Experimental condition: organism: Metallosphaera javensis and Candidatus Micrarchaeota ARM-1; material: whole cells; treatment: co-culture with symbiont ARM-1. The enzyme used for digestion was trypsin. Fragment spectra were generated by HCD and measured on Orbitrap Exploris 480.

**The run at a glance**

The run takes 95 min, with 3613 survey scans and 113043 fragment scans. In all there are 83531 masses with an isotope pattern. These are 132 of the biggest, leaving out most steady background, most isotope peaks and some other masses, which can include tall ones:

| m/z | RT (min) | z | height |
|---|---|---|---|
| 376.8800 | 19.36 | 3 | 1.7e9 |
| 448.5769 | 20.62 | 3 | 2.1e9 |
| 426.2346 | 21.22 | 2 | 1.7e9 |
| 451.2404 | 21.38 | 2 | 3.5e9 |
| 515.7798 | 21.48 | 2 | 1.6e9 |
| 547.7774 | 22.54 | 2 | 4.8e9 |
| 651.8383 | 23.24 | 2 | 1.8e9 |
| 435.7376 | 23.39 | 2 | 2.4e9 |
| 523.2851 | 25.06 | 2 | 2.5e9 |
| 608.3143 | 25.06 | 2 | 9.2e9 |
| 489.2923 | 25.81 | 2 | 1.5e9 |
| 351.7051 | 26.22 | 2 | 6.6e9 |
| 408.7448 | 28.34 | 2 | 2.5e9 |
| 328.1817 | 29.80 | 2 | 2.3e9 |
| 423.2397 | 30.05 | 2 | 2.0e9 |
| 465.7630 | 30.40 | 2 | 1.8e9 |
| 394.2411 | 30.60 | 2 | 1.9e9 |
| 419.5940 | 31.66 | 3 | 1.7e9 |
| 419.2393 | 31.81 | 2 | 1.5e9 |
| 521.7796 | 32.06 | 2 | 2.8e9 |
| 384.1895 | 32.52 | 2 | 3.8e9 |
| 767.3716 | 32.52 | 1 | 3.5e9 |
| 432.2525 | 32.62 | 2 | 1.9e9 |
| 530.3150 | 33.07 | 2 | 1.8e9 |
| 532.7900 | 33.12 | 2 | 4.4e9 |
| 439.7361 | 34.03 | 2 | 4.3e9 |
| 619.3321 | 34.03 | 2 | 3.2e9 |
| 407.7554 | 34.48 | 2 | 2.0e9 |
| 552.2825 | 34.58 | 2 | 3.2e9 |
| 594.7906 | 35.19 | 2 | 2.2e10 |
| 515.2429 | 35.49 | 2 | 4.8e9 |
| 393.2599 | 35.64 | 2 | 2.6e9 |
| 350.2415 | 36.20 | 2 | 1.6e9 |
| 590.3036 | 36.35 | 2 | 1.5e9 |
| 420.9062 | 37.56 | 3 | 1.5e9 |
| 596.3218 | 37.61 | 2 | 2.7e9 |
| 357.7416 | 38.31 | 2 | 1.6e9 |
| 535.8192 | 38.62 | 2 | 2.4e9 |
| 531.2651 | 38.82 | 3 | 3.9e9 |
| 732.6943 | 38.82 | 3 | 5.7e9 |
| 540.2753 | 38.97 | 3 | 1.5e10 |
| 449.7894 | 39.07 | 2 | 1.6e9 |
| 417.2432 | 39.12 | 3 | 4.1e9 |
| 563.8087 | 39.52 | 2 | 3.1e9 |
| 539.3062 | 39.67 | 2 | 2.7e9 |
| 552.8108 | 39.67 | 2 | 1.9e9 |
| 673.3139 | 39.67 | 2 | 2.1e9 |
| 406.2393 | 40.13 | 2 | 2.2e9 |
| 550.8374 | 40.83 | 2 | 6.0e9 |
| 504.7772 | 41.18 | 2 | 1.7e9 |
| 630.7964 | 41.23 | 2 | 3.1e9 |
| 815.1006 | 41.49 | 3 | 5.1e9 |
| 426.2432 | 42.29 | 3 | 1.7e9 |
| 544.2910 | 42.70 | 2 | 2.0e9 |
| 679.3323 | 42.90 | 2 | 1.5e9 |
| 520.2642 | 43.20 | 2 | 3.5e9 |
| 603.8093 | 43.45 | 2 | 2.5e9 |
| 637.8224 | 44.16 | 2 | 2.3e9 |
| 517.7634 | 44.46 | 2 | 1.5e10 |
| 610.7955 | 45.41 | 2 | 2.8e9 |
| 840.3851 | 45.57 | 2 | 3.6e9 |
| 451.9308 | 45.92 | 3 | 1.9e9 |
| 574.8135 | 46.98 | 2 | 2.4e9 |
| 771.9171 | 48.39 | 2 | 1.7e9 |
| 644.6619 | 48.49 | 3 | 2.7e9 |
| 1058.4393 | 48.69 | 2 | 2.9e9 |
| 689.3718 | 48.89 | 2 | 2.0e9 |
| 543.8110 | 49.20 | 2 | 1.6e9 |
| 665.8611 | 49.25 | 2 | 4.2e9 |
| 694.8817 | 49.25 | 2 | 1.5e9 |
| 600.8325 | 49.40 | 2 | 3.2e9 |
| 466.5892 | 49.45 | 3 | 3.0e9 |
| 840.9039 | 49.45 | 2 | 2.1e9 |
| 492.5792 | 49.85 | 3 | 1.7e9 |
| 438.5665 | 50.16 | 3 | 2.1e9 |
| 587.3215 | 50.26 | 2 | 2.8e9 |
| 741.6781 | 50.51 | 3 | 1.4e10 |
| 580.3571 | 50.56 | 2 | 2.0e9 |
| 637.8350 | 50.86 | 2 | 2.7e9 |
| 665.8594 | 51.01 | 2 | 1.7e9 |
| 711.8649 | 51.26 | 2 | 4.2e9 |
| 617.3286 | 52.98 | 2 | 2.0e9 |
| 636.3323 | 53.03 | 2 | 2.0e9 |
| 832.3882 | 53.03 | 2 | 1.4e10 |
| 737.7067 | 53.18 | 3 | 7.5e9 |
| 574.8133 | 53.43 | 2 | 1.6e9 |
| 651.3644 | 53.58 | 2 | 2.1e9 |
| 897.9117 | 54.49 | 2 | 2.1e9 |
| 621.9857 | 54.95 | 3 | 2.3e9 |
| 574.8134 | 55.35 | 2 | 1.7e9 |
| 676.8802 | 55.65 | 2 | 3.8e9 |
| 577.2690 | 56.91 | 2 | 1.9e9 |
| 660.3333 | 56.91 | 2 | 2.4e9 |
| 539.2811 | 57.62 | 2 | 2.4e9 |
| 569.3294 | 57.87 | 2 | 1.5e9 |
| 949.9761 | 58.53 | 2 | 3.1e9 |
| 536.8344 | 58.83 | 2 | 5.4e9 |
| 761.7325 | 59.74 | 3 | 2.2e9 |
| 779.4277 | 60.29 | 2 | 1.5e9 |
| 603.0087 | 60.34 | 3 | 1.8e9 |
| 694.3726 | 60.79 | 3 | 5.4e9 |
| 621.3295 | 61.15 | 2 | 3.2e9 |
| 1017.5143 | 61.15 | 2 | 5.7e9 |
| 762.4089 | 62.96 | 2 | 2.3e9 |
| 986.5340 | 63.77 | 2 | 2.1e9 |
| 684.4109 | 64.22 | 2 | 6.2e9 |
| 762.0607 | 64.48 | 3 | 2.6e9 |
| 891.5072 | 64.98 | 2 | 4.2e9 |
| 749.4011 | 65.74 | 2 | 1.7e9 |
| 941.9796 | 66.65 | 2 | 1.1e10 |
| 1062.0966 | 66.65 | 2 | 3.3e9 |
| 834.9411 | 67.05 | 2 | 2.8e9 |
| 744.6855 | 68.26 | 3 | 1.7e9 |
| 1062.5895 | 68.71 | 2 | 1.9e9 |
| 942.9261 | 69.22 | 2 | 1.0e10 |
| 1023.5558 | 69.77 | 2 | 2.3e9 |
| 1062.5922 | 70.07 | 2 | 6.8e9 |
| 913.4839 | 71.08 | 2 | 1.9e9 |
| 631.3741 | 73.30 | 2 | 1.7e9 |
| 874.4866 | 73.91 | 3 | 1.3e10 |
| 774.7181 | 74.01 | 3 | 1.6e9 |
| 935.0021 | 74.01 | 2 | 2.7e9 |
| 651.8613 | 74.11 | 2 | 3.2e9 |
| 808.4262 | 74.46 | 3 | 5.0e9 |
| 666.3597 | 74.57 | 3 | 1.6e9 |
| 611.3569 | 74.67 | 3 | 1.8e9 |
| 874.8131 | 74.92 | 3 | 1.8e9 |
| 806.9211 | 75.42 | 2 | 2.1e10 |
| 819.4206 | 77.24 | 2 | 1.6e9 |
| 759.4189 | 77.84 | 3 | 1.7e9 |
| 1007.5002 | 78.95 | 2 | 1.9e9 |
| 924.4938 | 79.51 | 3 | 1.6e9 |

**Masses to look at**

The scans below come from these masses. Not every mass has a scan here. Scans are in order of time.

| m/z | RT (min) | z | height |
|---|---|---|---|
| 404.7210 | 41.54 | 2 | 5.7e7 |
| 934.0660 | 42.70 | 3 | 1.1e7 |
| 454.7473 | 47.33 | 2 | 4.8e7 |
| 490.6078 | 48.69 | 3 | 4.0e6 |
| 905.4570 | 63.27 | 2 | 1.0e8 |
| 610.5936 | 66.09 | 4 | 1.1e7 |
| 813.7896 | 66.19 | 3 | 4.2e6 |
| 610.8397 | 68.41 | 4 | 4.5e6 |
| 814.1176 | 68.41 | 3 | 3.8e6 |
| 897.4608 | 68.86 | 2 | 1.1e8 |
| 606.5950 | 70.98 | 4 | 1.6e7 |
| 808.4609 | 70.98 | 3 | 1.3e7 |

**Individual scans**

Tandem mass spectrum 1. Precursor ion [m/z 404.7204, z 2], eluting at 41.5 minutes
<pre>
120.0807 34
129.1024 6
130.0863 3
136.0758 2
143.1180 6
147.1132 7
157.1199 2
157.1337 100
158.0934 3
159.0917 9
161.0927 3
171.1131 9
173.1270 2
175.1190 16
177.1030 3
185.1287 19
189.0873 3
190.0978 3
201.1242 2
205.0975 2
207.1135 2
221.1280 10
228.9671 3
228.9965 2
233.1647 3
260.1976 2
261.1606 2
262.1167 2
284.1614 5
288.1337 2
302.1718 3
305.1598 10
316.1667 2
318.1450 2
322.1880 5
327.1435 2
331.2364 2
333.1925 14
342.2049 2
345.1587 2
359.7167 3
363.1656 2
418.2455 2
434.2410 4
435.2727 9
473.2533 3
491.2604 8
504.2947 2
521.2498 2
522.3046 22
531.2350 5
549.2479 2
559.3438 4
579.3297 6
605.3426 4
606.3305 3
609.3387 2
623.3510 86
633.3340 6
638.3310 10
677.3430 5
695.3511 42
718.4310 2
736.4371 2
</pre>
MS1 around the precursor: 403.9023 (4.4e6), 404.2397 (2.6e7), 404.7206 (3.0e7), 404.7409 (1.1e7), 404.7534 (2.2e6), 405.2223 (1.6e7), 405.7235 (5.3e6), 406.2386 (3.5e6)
Peak annotations:
* 120.0807 = imm(F)
* 129.1024 = y1-H2O
* 130.0863 = y1-NH3
* 143.1180 = a2
* 147.1132 = y1
* 159.0917 = imm(W)
* 171.1131 = b2
* 262.1167 = internal GFG
* 316.1667 = y2-NH3
* 327.1435 = internal GTW-H2O
* 333.1925 = y2
* 345.1587 = internal GTW
* 363.1656 = internal GFGT
* 434.2410 = y3
* 473.2533 = y4-H2O
* 491.2604 = y4
* 638.3310 = y5
* 677.3430 = y6-H2O
* 695.3511 = y6
Candidates, best first:
- IGFGTWK - 0.98

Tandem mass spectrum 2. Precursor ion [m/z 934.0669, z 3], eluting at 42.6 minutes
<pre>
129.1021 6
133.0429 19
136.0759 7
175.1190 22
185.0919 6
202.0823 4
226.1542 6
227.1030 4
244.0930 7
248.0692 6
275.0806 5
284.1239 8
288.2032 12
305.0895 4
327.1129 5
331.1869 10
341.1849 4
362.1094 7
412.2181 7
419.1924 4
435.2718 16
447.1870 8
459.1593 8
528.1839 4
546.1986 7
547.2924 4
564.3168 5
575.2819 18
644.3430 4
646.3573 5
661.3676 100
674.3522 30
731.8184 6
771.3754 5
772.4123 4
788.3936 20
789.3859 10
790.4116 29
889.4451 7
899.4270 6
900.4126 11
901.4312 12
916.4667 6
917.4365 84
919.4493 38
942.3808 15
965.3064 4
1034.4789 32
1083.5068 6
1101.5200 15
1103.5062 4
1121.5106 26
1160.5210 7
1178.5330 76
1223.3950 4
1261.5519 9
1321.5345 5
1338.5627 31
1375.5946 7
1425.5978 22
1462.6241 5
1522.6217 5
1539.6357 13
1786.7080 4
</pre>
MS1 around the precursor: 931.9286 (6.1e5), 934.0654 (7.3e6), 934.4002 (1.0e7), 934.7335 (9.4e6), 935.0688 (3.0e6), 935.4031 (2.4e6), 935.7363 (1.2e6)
Peak annotations: none
Candidates, best first: no confident match

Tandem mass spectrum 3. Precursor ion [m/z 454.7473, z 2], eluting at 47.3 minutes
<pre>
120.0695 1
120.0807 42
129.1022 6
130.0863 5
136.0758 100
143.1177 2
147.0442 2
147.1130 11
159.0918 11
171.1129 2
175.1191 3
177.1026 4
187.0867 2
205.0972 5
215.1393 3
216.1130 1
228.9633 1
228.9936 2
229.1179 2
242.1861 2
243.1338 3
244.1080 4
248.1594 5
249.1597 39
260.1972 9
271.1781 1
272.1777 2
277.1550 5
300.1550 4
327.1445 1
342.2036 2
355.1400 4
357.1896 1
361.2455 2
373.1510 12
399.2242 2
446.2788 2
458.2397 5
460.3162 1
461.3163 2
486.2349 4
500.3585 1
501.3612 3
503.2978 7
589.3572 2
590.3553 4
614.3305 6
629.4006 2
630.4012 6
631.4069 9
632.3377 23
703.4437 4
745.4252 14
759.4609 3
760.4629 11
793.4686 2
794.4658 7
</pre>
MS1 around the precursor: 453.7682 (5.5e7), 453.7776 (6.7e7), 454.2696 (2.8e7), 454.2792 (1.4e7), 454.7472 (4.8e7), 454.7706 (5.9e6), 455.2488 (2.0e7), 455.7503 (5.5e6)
Peak annotations:
* 129.1022 = y1-H2O
* 130.0863 = y1-NH3
* 136.0758 = imm(Y)
* 147.1130 = y1
* 159.0918 = imm(W)
* 215.1393 = internal LE-CO
* 216.1130 = internal GW-CO
* 242.1861 = y2-H2O
* 243.1338 = internal LE
* 244.1080 = internal GW
* 249.1597 = a2
* 260.1972 = y2
* 277.1550 = b2
* 300.1550 = internal LEG
* 355.1400 = internal EGW-H2O
* 357.1896 = internal GWI
* 373.1510 = internal EGW
* 446.2788 = y3
* 486.2349 = internal LEGW
* 503.2978 = y4
* 614.3305 = y5-H2O
* 632.3377 = y5
* 745.4252 = y6
Candidates, best first:
- YLEGWIK - 0.99

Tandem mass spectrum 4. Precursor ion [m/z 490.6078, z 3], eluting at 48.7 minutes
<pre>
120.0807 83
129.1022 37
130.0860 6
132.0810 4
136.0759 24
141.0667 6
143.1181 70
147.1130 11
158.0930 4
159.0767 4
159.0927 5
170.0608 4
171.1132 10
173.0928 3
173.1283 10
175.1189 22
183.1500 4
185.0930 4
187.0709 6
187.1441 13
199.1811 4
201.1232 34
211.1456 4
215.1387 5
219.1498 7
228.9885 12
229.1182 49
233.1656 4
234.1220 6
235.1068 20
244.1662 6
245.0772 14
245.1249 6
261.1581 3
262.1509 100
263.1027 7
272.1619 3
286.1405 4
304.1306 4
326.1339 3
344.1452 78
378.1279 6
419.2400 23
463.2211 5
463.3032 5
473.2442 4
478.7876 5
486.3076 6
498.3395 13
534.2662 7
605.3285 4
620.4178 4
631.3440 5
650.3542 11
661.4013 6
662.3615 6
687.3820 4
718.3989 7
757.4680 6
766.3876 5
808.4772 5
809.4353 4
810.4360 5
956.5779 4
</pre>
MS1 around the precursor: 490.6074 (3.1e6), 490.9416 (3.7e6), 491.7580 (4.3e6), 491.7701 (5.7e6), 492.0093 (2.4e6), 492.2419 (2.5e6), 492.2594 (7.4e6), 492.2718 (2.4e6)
Peak annotations:
* 120.0807 = imm(F)
* 129.1022 = y1-H2O
* 130.0860 = y1-NH3
* 143.1181 = a2
* 147.1130 = y1
* 171.1132 = b2
* 286.1405 = b3
* 344.1452 = internal IDD
* 478.7876 = y8(2+)
* 620.4178 = y5
* 650.3542 = y11(2+)
* 662.3615 = b12(2+)
* 757.4680 = y6
* 956.5779 = y8
Candidates, best first:
- GIDDIAQHFLAK[+14.0157]K - 0.40
- something else - 0.60

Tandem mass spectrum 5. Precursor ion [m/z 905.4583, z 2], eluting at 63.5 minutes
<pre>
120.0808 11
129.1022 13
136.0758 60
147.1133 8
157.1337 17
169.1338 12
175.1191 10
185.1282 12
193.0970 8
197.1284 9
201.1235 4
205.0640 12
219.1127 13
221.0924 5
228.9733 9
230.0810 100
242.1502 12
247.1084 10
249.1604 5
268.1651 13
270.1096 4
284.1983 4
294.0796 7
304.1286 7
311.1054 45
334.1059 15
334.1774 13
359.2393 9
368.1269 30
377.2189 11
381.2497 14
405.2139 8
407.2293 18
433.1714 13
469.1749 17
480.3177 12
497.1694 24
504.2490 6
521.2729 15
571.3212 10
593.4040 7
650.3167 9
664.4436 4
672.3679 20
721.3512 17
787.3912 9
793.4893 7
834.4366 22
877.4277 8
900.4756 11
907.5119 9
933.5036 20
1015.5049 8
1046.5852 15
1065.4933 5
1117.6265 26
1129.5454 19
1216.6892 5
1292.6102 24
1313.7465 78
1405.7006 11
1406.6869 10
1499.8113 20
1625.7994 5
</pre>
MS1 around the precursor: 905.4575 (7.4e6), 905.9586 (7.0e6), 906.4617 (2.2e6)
Peak annotations:
* 129.1022 = y1-H2O
* 136.0758 = imm(Y)
* 147.1133 = y1
* 157.1337 = internal AL-CO
* 169.1338 = internal PV-CO
* 185.1282 = internal AL
* 197.1284 = internal PV
* 205.0640 = internal M[+15.9949]G
* 247.1084 = b2-CH4SO
* 268.1651 = internal PVA
* 284.1983 = internal VAL
* 304.1286 = b3-CH4SO
* 311.1054 = b2
* 334.1059 = internal M[+15.9949]GE
* 368.1269 = b3
* 381.2497 = internal PVAL
* 407.2293 = y3
* 433.1714 = b4-CH4SO
* 469.1749 = a4
* 480.3177 = internal PVALV
* 497.1694 = b4
* 504.2490 = y4-NH3
* 521.2729 = y4
* 593.4040 = internal PVALVL
* 650.3167 = y5
* 721.3512 = y6
* 834.4366 = y7
* 933.5036 = y8
* 1046.5852 = y9
* 1117.6265 = y10
* 1216.6892 = y11
* 1313.7465 = y12
* 1499.8113 = y14
Candidates, best first:
- YM[+15.9949]GEPVALVLAENPYK - 0.99

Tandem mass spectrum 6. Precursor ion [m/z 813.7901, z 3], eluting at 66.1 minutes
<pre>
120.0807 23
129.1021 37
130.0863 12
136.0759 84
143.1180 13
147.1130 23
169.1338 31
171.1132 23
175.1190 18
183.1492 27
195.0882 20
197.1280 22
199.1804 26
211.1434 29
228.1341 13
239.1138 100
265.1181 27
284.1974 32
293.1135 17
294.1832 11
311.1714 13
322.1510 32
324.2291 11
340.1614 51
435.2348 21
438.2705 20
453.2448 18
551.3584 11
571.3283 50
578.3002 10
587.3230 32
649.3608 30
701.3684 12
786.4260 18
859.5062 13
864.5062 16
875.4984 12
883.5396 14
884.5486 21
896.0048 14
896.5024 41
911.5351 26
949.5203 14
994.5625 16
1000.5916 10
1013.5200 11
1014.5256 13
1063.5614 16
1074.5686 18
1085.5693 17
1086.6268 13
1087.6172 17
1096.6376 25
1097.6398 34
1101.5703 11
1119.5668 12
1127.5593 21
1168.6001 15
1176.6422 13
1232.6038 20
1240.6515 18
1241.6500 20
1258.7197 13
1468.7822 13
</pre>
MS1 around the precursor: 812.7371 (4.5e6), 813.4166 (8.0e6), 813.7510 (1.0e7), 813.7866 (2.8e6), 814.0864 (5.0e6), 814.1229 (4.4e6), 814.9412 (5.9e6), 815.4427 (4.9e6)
Peak annotations:
* 129.1021 = y1-H2O
* 130.0863 = y1-NH3
* 147.1130 = y1
* 228.1341 = internal GGL
* 239.1138 = b2
* 294.1832 = internal PVP
* 322.1510 = b3-H2O
* 324.2291 = internal PLL
* 340.1614 = b3
* 435.2348 = b4-H2O
* 438.2705 = internal PLLN
* 453.2448 = b4
* 551.3584 = internal PLLNI
* 578.3002 = y5
* 649.3608 = b6
* 859.5062 = b8
* 896.0048 = b17(2+)
* 949.5203 = y10-CH4SO
* 1013.5200 = y10
* 1014.5256 = y10 isotope
* 1063.5614 = y11-CH4SO
* 1086.6268 = b10
* 1127.5593 = y11
* 1176.6422 = y12-CH4SO
* 1240.6515 = y12
* 1241.6500 = y12 isotope
Candidates, best first:
- THTLPVPLLNILNGGLHAGNM[+15.9949]LK - 0.99

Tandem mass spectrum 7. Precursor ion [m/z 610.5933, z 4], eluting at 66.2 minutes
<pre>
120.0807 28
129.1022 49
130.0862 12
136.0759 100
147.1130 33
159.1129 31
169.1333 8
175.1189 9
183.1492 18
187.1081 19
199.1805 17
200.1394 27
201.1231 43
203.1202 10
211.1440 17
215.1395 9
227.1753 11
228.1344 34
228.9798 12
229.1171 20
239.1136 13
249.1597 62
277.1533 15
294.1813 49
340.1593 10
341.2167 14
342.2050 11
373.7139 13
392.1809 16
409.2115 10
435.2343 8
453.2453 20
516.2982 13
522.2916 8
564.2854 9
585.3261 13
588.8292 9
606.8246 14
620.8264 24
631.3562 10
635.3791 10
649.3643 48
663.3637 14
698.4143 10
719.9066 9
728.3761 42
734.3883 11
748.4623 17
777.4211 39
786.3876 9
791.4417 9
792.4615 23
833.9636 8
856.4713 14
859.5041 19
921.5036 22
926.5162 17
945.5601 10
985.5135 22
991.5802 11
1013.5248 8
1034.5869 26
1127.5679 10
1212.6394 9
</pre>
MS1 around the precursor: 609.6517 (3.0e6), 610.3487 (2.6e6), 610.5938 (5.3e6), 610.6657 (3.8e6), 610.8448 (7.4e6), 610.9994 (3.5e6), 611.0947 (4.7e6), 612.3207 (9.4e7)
The same neutral mass as scan 6, in a different charge state and at about the same time. Shared peaks include that scan's b2, b3, b4, b6, b8, y1, y10 and y11.
Peak annotations:
* 129.1022 = y1-H2O
* 130.0862 = y1-NH3
* 147.1130 = y1
* 228.1344 = internal GGL
* 239.1136 = b2
* 294.1813 = internal PVP
* 340.1593 = b3
* 341.2167 = internal LLN
* 373.7139 = b7(2+)
* 435.2343 = b4-H2O
* 453.2453 = b4
* 564.2854 = y11(2+)
* 588.8292 = y12-CH4SO(2+)
* 620.8264 = y12(2+)
* 631.3562 = b6-H2O
* 649.3643 = b6
* 734.3883 = y14(2+)
* 786.3876 = y7
* 859.5041 = b8
* 1013.5248 = y10
* 1127.5679 = y11
Candidates, best first:
- THTLPVPLLNILNGGLHAGNM[+15.9949]LK - 0.99

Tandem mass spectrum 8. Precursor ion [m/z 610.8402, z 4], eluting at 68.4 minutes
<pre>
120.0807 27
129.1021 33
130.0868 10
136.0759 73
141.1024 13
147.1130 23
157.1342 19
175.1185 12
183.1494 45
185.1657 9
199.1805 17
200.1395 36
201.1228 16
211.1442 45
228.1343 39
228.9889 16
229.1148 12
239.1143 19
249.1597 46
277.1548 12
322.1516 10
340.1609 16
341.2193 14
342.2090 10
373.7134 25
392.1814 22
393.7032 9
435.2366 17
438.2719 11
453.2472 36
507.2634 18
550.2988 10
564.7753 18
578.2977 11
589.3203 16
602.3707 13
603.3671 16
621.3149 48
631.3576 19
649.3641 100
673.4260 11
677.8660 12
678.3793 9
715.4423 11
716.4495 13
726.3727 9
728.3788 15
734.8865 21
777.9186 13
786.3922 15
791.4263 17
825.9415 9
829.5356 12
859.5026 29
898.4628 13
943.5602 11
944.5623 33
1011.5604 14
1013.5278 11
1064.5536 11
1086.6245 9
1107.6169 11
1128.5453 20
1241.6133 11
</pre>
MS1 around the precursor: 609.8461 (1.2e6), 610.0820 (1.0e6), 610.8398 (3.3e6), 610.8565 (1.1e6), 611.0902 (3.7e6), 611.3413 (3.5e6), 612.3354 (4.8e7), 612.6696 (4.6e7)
Relative to scan 6, the neutral mass is about 0.98 Da heavier. Shared peaks include scan 6's b3, b4, b6, b8, b10, y1, y5 and y10. Moved by the same mass: that scan's y11 to 1128.5453, y12 to 1241.6133.
Peak annotations:
* 129.1021 = y1-H2O
* 130.0868 = y1-NH3
* 147.1130 = y1
* 183.1494 = internal LP-CO
* 200.1395 = internal LN-CO
* 211.1442 = internal LP
* 228.1343 = internal LN
* 239.1143 = b2
* 322.1516 = b3-H2O
* 340.1609 = b3
* 341.2193 = internal LLN
* 373.7134 = b7(2+)
* 393.7032 = y7(2+)
* 435.2366 = b4-H2O
* 438.2719 = internal PLLN
* 453.2472 = b4
* 507.2634 = y10(2+)
* 550.2988 = b5
* 564.7753 = y11(2+)
* 578.2977 = y5
* 589.3203 = y12-CH4SO(2+)
* 621.3149 = y12(2+)
* 631.3576 = b6-H2O
* 649.3641 = b6
* 677.8660 = y13(2+)
* 726.3727 = y14-NH3(2+)
* 734.8865 = y14(2+)
* 786.3922 = y7
* 791.4263 = y15(2+)
* 859.5026 = b8
* 1013.5278 = y10
* 1064.5536 = y11-CH4SO
* 1086.6245 = b10
* 1128.5453 = y11
* 1241.6133 = y12
Candidates, best first:
- THTLPVPLLNILN[+0.9840]GGLHAGNM[+15.9949]LK - 0.98

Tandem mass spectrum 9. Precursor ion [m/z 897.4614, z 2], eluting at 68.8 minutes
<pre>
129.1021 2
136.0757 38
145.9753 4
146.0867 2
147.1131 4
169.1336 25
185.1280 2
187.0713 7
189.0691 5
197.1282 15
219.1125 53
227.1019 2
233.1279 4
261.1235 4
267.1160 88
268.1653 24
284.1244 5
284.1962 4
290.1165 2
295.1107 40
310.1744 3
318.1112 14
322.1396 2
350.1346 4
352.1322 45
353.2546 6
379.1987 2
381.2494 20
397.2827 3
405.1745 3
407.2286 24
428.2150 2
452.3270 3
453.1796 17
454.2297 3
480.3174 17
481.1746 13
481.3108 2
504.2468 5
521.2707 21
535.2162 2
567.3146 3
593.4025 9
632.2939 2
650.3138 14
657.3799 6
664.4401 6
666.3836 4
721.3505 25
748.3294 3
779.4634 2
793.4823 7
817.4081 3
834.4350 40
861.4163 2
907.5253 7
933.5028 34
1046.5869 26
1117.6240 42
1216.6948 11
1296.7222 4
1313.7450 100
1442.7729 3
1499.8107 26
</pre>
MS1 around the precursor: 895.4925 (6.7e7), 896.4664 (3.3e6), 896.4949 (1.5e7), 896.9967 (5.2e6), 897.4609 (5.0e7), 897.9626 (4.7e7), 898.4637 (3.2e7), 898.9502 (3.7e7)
Relative to scan 5, this peptide measures about 15.99 Da lighter. Recurring here: that scan's y6, y7, y8, y9, y10, y11, y12 and y14. Moved by the same mass: that scan's b2 to 295.1107, b3 to 352.1322, b4 to 481.1746.
Peak annotations:
* 129.1021 = y1-H2O
* 136.0757 = imm(Y)
* 147.1131 = y1
* 169.1336 = internal PV-CO
* 185.1280 = internal AL
* 187.0713 = internal GE
* 189.0691 = internal MG
* 197.1282 = internal PV
* 227.1019 = internal EP
* 233.1279 = internal PY-CO
* 261.1235 = internal PY
* 267.1160 = a2
* 268.1653 = internal PVA
* 284.1244 = internal GEP
* 284.1962 = internal VAL
* 295.1107 = b2
* 310.1744 = y2
* 318.1112 = internal MGE
* 352.1322 = b3
* 381.2494 = internal PVAL
* 397.2827 = internal ALVL
* 407.2286 = y3
* 428.2150 = internal LAEN
* 453.1796 = a4
* 480.3174 = internal PVALV
* 481.1746 = b4
* 504.2468 = y4-NH3
* 521.2707 = y4
* 593.4025 = internal PVALVL
* 650.3138 = y5
* 657.3799 = y12(2+)
* 721.3505 = y6
* 748.3294 = b7
* 817.4081 = y7-NH3
* 834.4350 = y7
* 861.4163 = b8
* 933.5028 = y8
* 1046.5869 = y9
* 1117.6240 = y10
* 1216.6948 = y11
* 1296.7222 = y12-NH3
* 1313.7450 = y12
* 1499.8107 = y14
Candidates, best first:
- YMGEPVALVLAENPYK - 0.99

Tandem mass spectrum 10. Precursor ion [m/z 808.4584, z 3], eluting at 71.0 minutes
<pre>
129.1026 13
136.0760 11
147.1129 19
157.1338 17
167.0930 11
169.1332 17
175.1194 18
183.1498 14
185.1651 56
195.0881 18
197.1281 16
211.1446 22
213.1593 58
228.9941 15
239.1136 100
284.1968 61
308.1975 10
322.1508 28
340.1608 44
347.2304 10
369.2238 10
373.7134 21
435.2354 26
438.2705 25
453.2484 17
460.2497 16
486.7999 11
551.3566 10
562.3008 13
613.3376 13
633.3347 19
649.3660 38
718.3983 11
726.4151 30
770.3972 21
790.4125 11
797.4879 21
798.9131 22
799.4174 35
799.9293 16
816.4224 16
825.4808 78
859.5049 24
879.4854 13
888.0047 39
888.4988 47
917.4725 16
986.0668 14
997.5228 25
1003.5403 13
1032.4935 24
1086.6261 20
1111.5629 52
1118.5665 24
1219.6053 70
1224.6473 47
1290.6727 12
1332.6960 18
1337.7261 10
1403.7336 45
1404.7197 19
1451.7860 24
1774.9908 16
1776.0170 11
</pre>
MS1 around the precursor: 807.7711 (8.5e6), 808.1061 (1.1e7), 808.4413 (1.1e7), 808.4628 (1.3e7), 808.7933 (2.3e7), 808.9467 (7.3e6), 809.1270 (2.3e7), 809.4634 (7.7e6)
Compared with scan 7, this peptide measures about 15.99 Da lighter. Recurring here: scan 7's b2, b3, b4, b6, b7(2+), b8 and y1. Shifted by that mass: scan 7's y7 to 770.3972, y10 to 997.5228, y11 to 1111.5629.
Peak annotations:
* 129.1026 = y1-H2O
* 147.1129 = y1
* 239.1136 = b2
* 322.1508 = b3-H2O
* 340.1608 = b3
* 373.7134 = b7(2+)
* 435.2354 = b4-H2O
* 438.2705 = internal PLLN
* 453.2484 = b4
* 486.7999 = b9(2+)
* 551.3566 = internal PLLNI
* 562.3008 = y5
* 633.3347 = y6
* 649.3660 = b6
* 770.3972 = y7
* 859.5049 = b8
* 879.4854 = y17-NH3(2+)
* 888.0047 = y17(2+)
* 888.4988 = y17(2+) isotope
* 986.0668 = y19(2+)
* 997.5228 = y10
* 1086.6261 = b10
* 1111.5629 = y11
* 1224.6473 = y12
* 1337.7261 = y13
* 1451.7860 = y14
* 1774.9908 = y17
Candidates, best first:
- THTLPVPLLNILNGGLHAGNMLK - 0.99
Further peaks fit a co-eluting peptide: RLDEVIVPPLTGVDTGAIDLGDR (3+), giving y1 175.1194, y4 460.2497, b6 726.4151, y8 816.4224, b7 825.4808, y9 917.4725, y10 1032.4935

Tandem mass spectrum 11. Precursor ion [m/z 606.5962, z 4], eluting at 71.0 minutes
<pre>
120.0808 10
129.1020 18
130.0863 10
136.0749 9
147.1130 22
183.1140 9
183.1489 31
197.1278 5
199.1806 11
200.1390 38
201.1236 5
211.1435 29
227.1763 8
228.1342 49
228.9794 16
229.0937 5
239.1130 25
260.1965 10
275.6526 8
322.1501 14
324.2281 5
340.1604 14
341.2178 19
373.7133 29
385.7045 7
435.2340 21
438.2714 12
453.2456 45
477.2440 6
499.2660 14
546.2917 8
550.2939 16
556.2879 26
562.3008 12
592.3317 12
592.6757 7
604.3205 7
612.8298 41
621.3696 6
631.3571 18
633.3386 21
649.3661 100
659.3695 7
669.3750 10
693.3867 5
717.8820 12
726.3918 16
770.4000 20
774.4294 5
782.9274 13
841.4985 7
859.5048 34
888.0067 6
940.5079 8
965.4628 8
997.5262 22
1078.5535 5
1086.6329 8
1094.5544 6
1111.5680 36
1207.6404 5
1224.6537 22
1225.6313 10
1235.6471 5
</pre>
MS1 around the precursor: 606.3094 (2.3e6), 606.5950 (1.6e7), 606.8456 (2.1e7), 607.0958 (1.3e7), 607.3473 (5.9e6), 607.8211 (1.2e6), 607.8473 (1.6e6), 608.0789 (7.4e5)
Same neutral mass as scan 10, in a different charge state and at about the same time. Shared peaks include scan 10's y1, y5, y6, y7, y10, y11, y12 and y17(2+).
Peak annotations:
* 129.1020 = y1-H2O
* 130.0863 = y1-NH3
* 147.1130 = y1
* 183.1489 = internal LP-CO
* 197.1278 = internal PV
* 199.1806 = internal LL-CO
* 200.1390 = internal LN-CO
* 211.1435 = internal LP
* 227.1763 = internal LL
* 228.1342 = internal LN
* 229.0937 = internal NGG
* 239.1130 = b2
* 260.1965 = y2
* 275.6526 = b5(2+)
* 322.1501 = b3-H2O
* 324.2281 = internal PLL
* 340.1604 = b3
* 341.2178 = internal LLN
* 373.7133 = b7(2+)
* 385.7045 = y7(2+)
* 435.2340 = b4-H2O
* 438.2714 = internal PLLN
* 453.2456 = b4
* 499.2660 = y10(2+)
* 550.2939 = b5
* 556.2879 = y11(2+)
* 562.3008 = y5
* 592.3317 = y17(3+)
* 604.3205 = y12-NH3(2+)
* 612.8298 = y12(2+)
* 621.3696 = a6
* 631.3571 = b6-H2O
* 633.3386 = y6
* 649.3661 = b6
* 669.3750 = y13(2+)
* 717.8820 = y14-NH3(2+)
* 726.3918 = y14(2+)
* 770.4000 = y7
* 774.4294 = y15-NH3(2+)
* 782.9274 = y15(2+)
* 841.4985 = b8-H2O
* 859.5048 = b8
* 888.0067 = y17(2+)
* 940.5079 = y9
* 997.5262 = y10
* 1086.6329 = b10
* 1111.5680 = y11
* 1224.6537 = y12
Candidates, best first:
- THTLPVPLLNILNGGLHAGNMLK - 0.99

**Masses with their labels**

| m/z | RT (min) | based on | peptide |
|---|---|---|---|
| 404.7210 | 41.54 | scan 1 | IGFGTWK |
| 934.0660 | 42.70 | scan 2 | no label |
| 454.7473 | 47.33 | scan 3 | YLEGWIK |
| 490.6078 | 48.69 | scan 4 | GIDDIAQHFLAK[+14.0157]K (only a guess) |
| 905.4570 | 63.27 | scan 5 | YM[+15.9949]GEPVALVLAENPYK |
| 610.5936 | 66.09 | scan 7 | THTLPVPLLNILNGGLHAGNM[+15.9949]LK |
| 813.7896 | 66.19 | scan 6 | THTLPVPLLNILNGGLHAGNM[+15.9949]LK |
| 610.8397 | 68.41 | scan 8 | THTLPVPLLNILN[+0.9840]GGLHAGNM[+15.9949]LK |
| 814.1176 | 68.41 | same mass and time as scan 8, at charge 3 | THTLPVPLLNILN[+0.9840]GGLHAGNM[+15.9949]LK |
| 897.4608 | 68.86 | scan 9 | YMGEPVALVLAENPYK |
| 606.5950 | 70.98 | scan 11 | THTLPVPLLNILNGGLHAGNMLK |
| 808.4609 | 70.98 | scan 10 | THTLPVPLLNILNGGLHAGNMLK |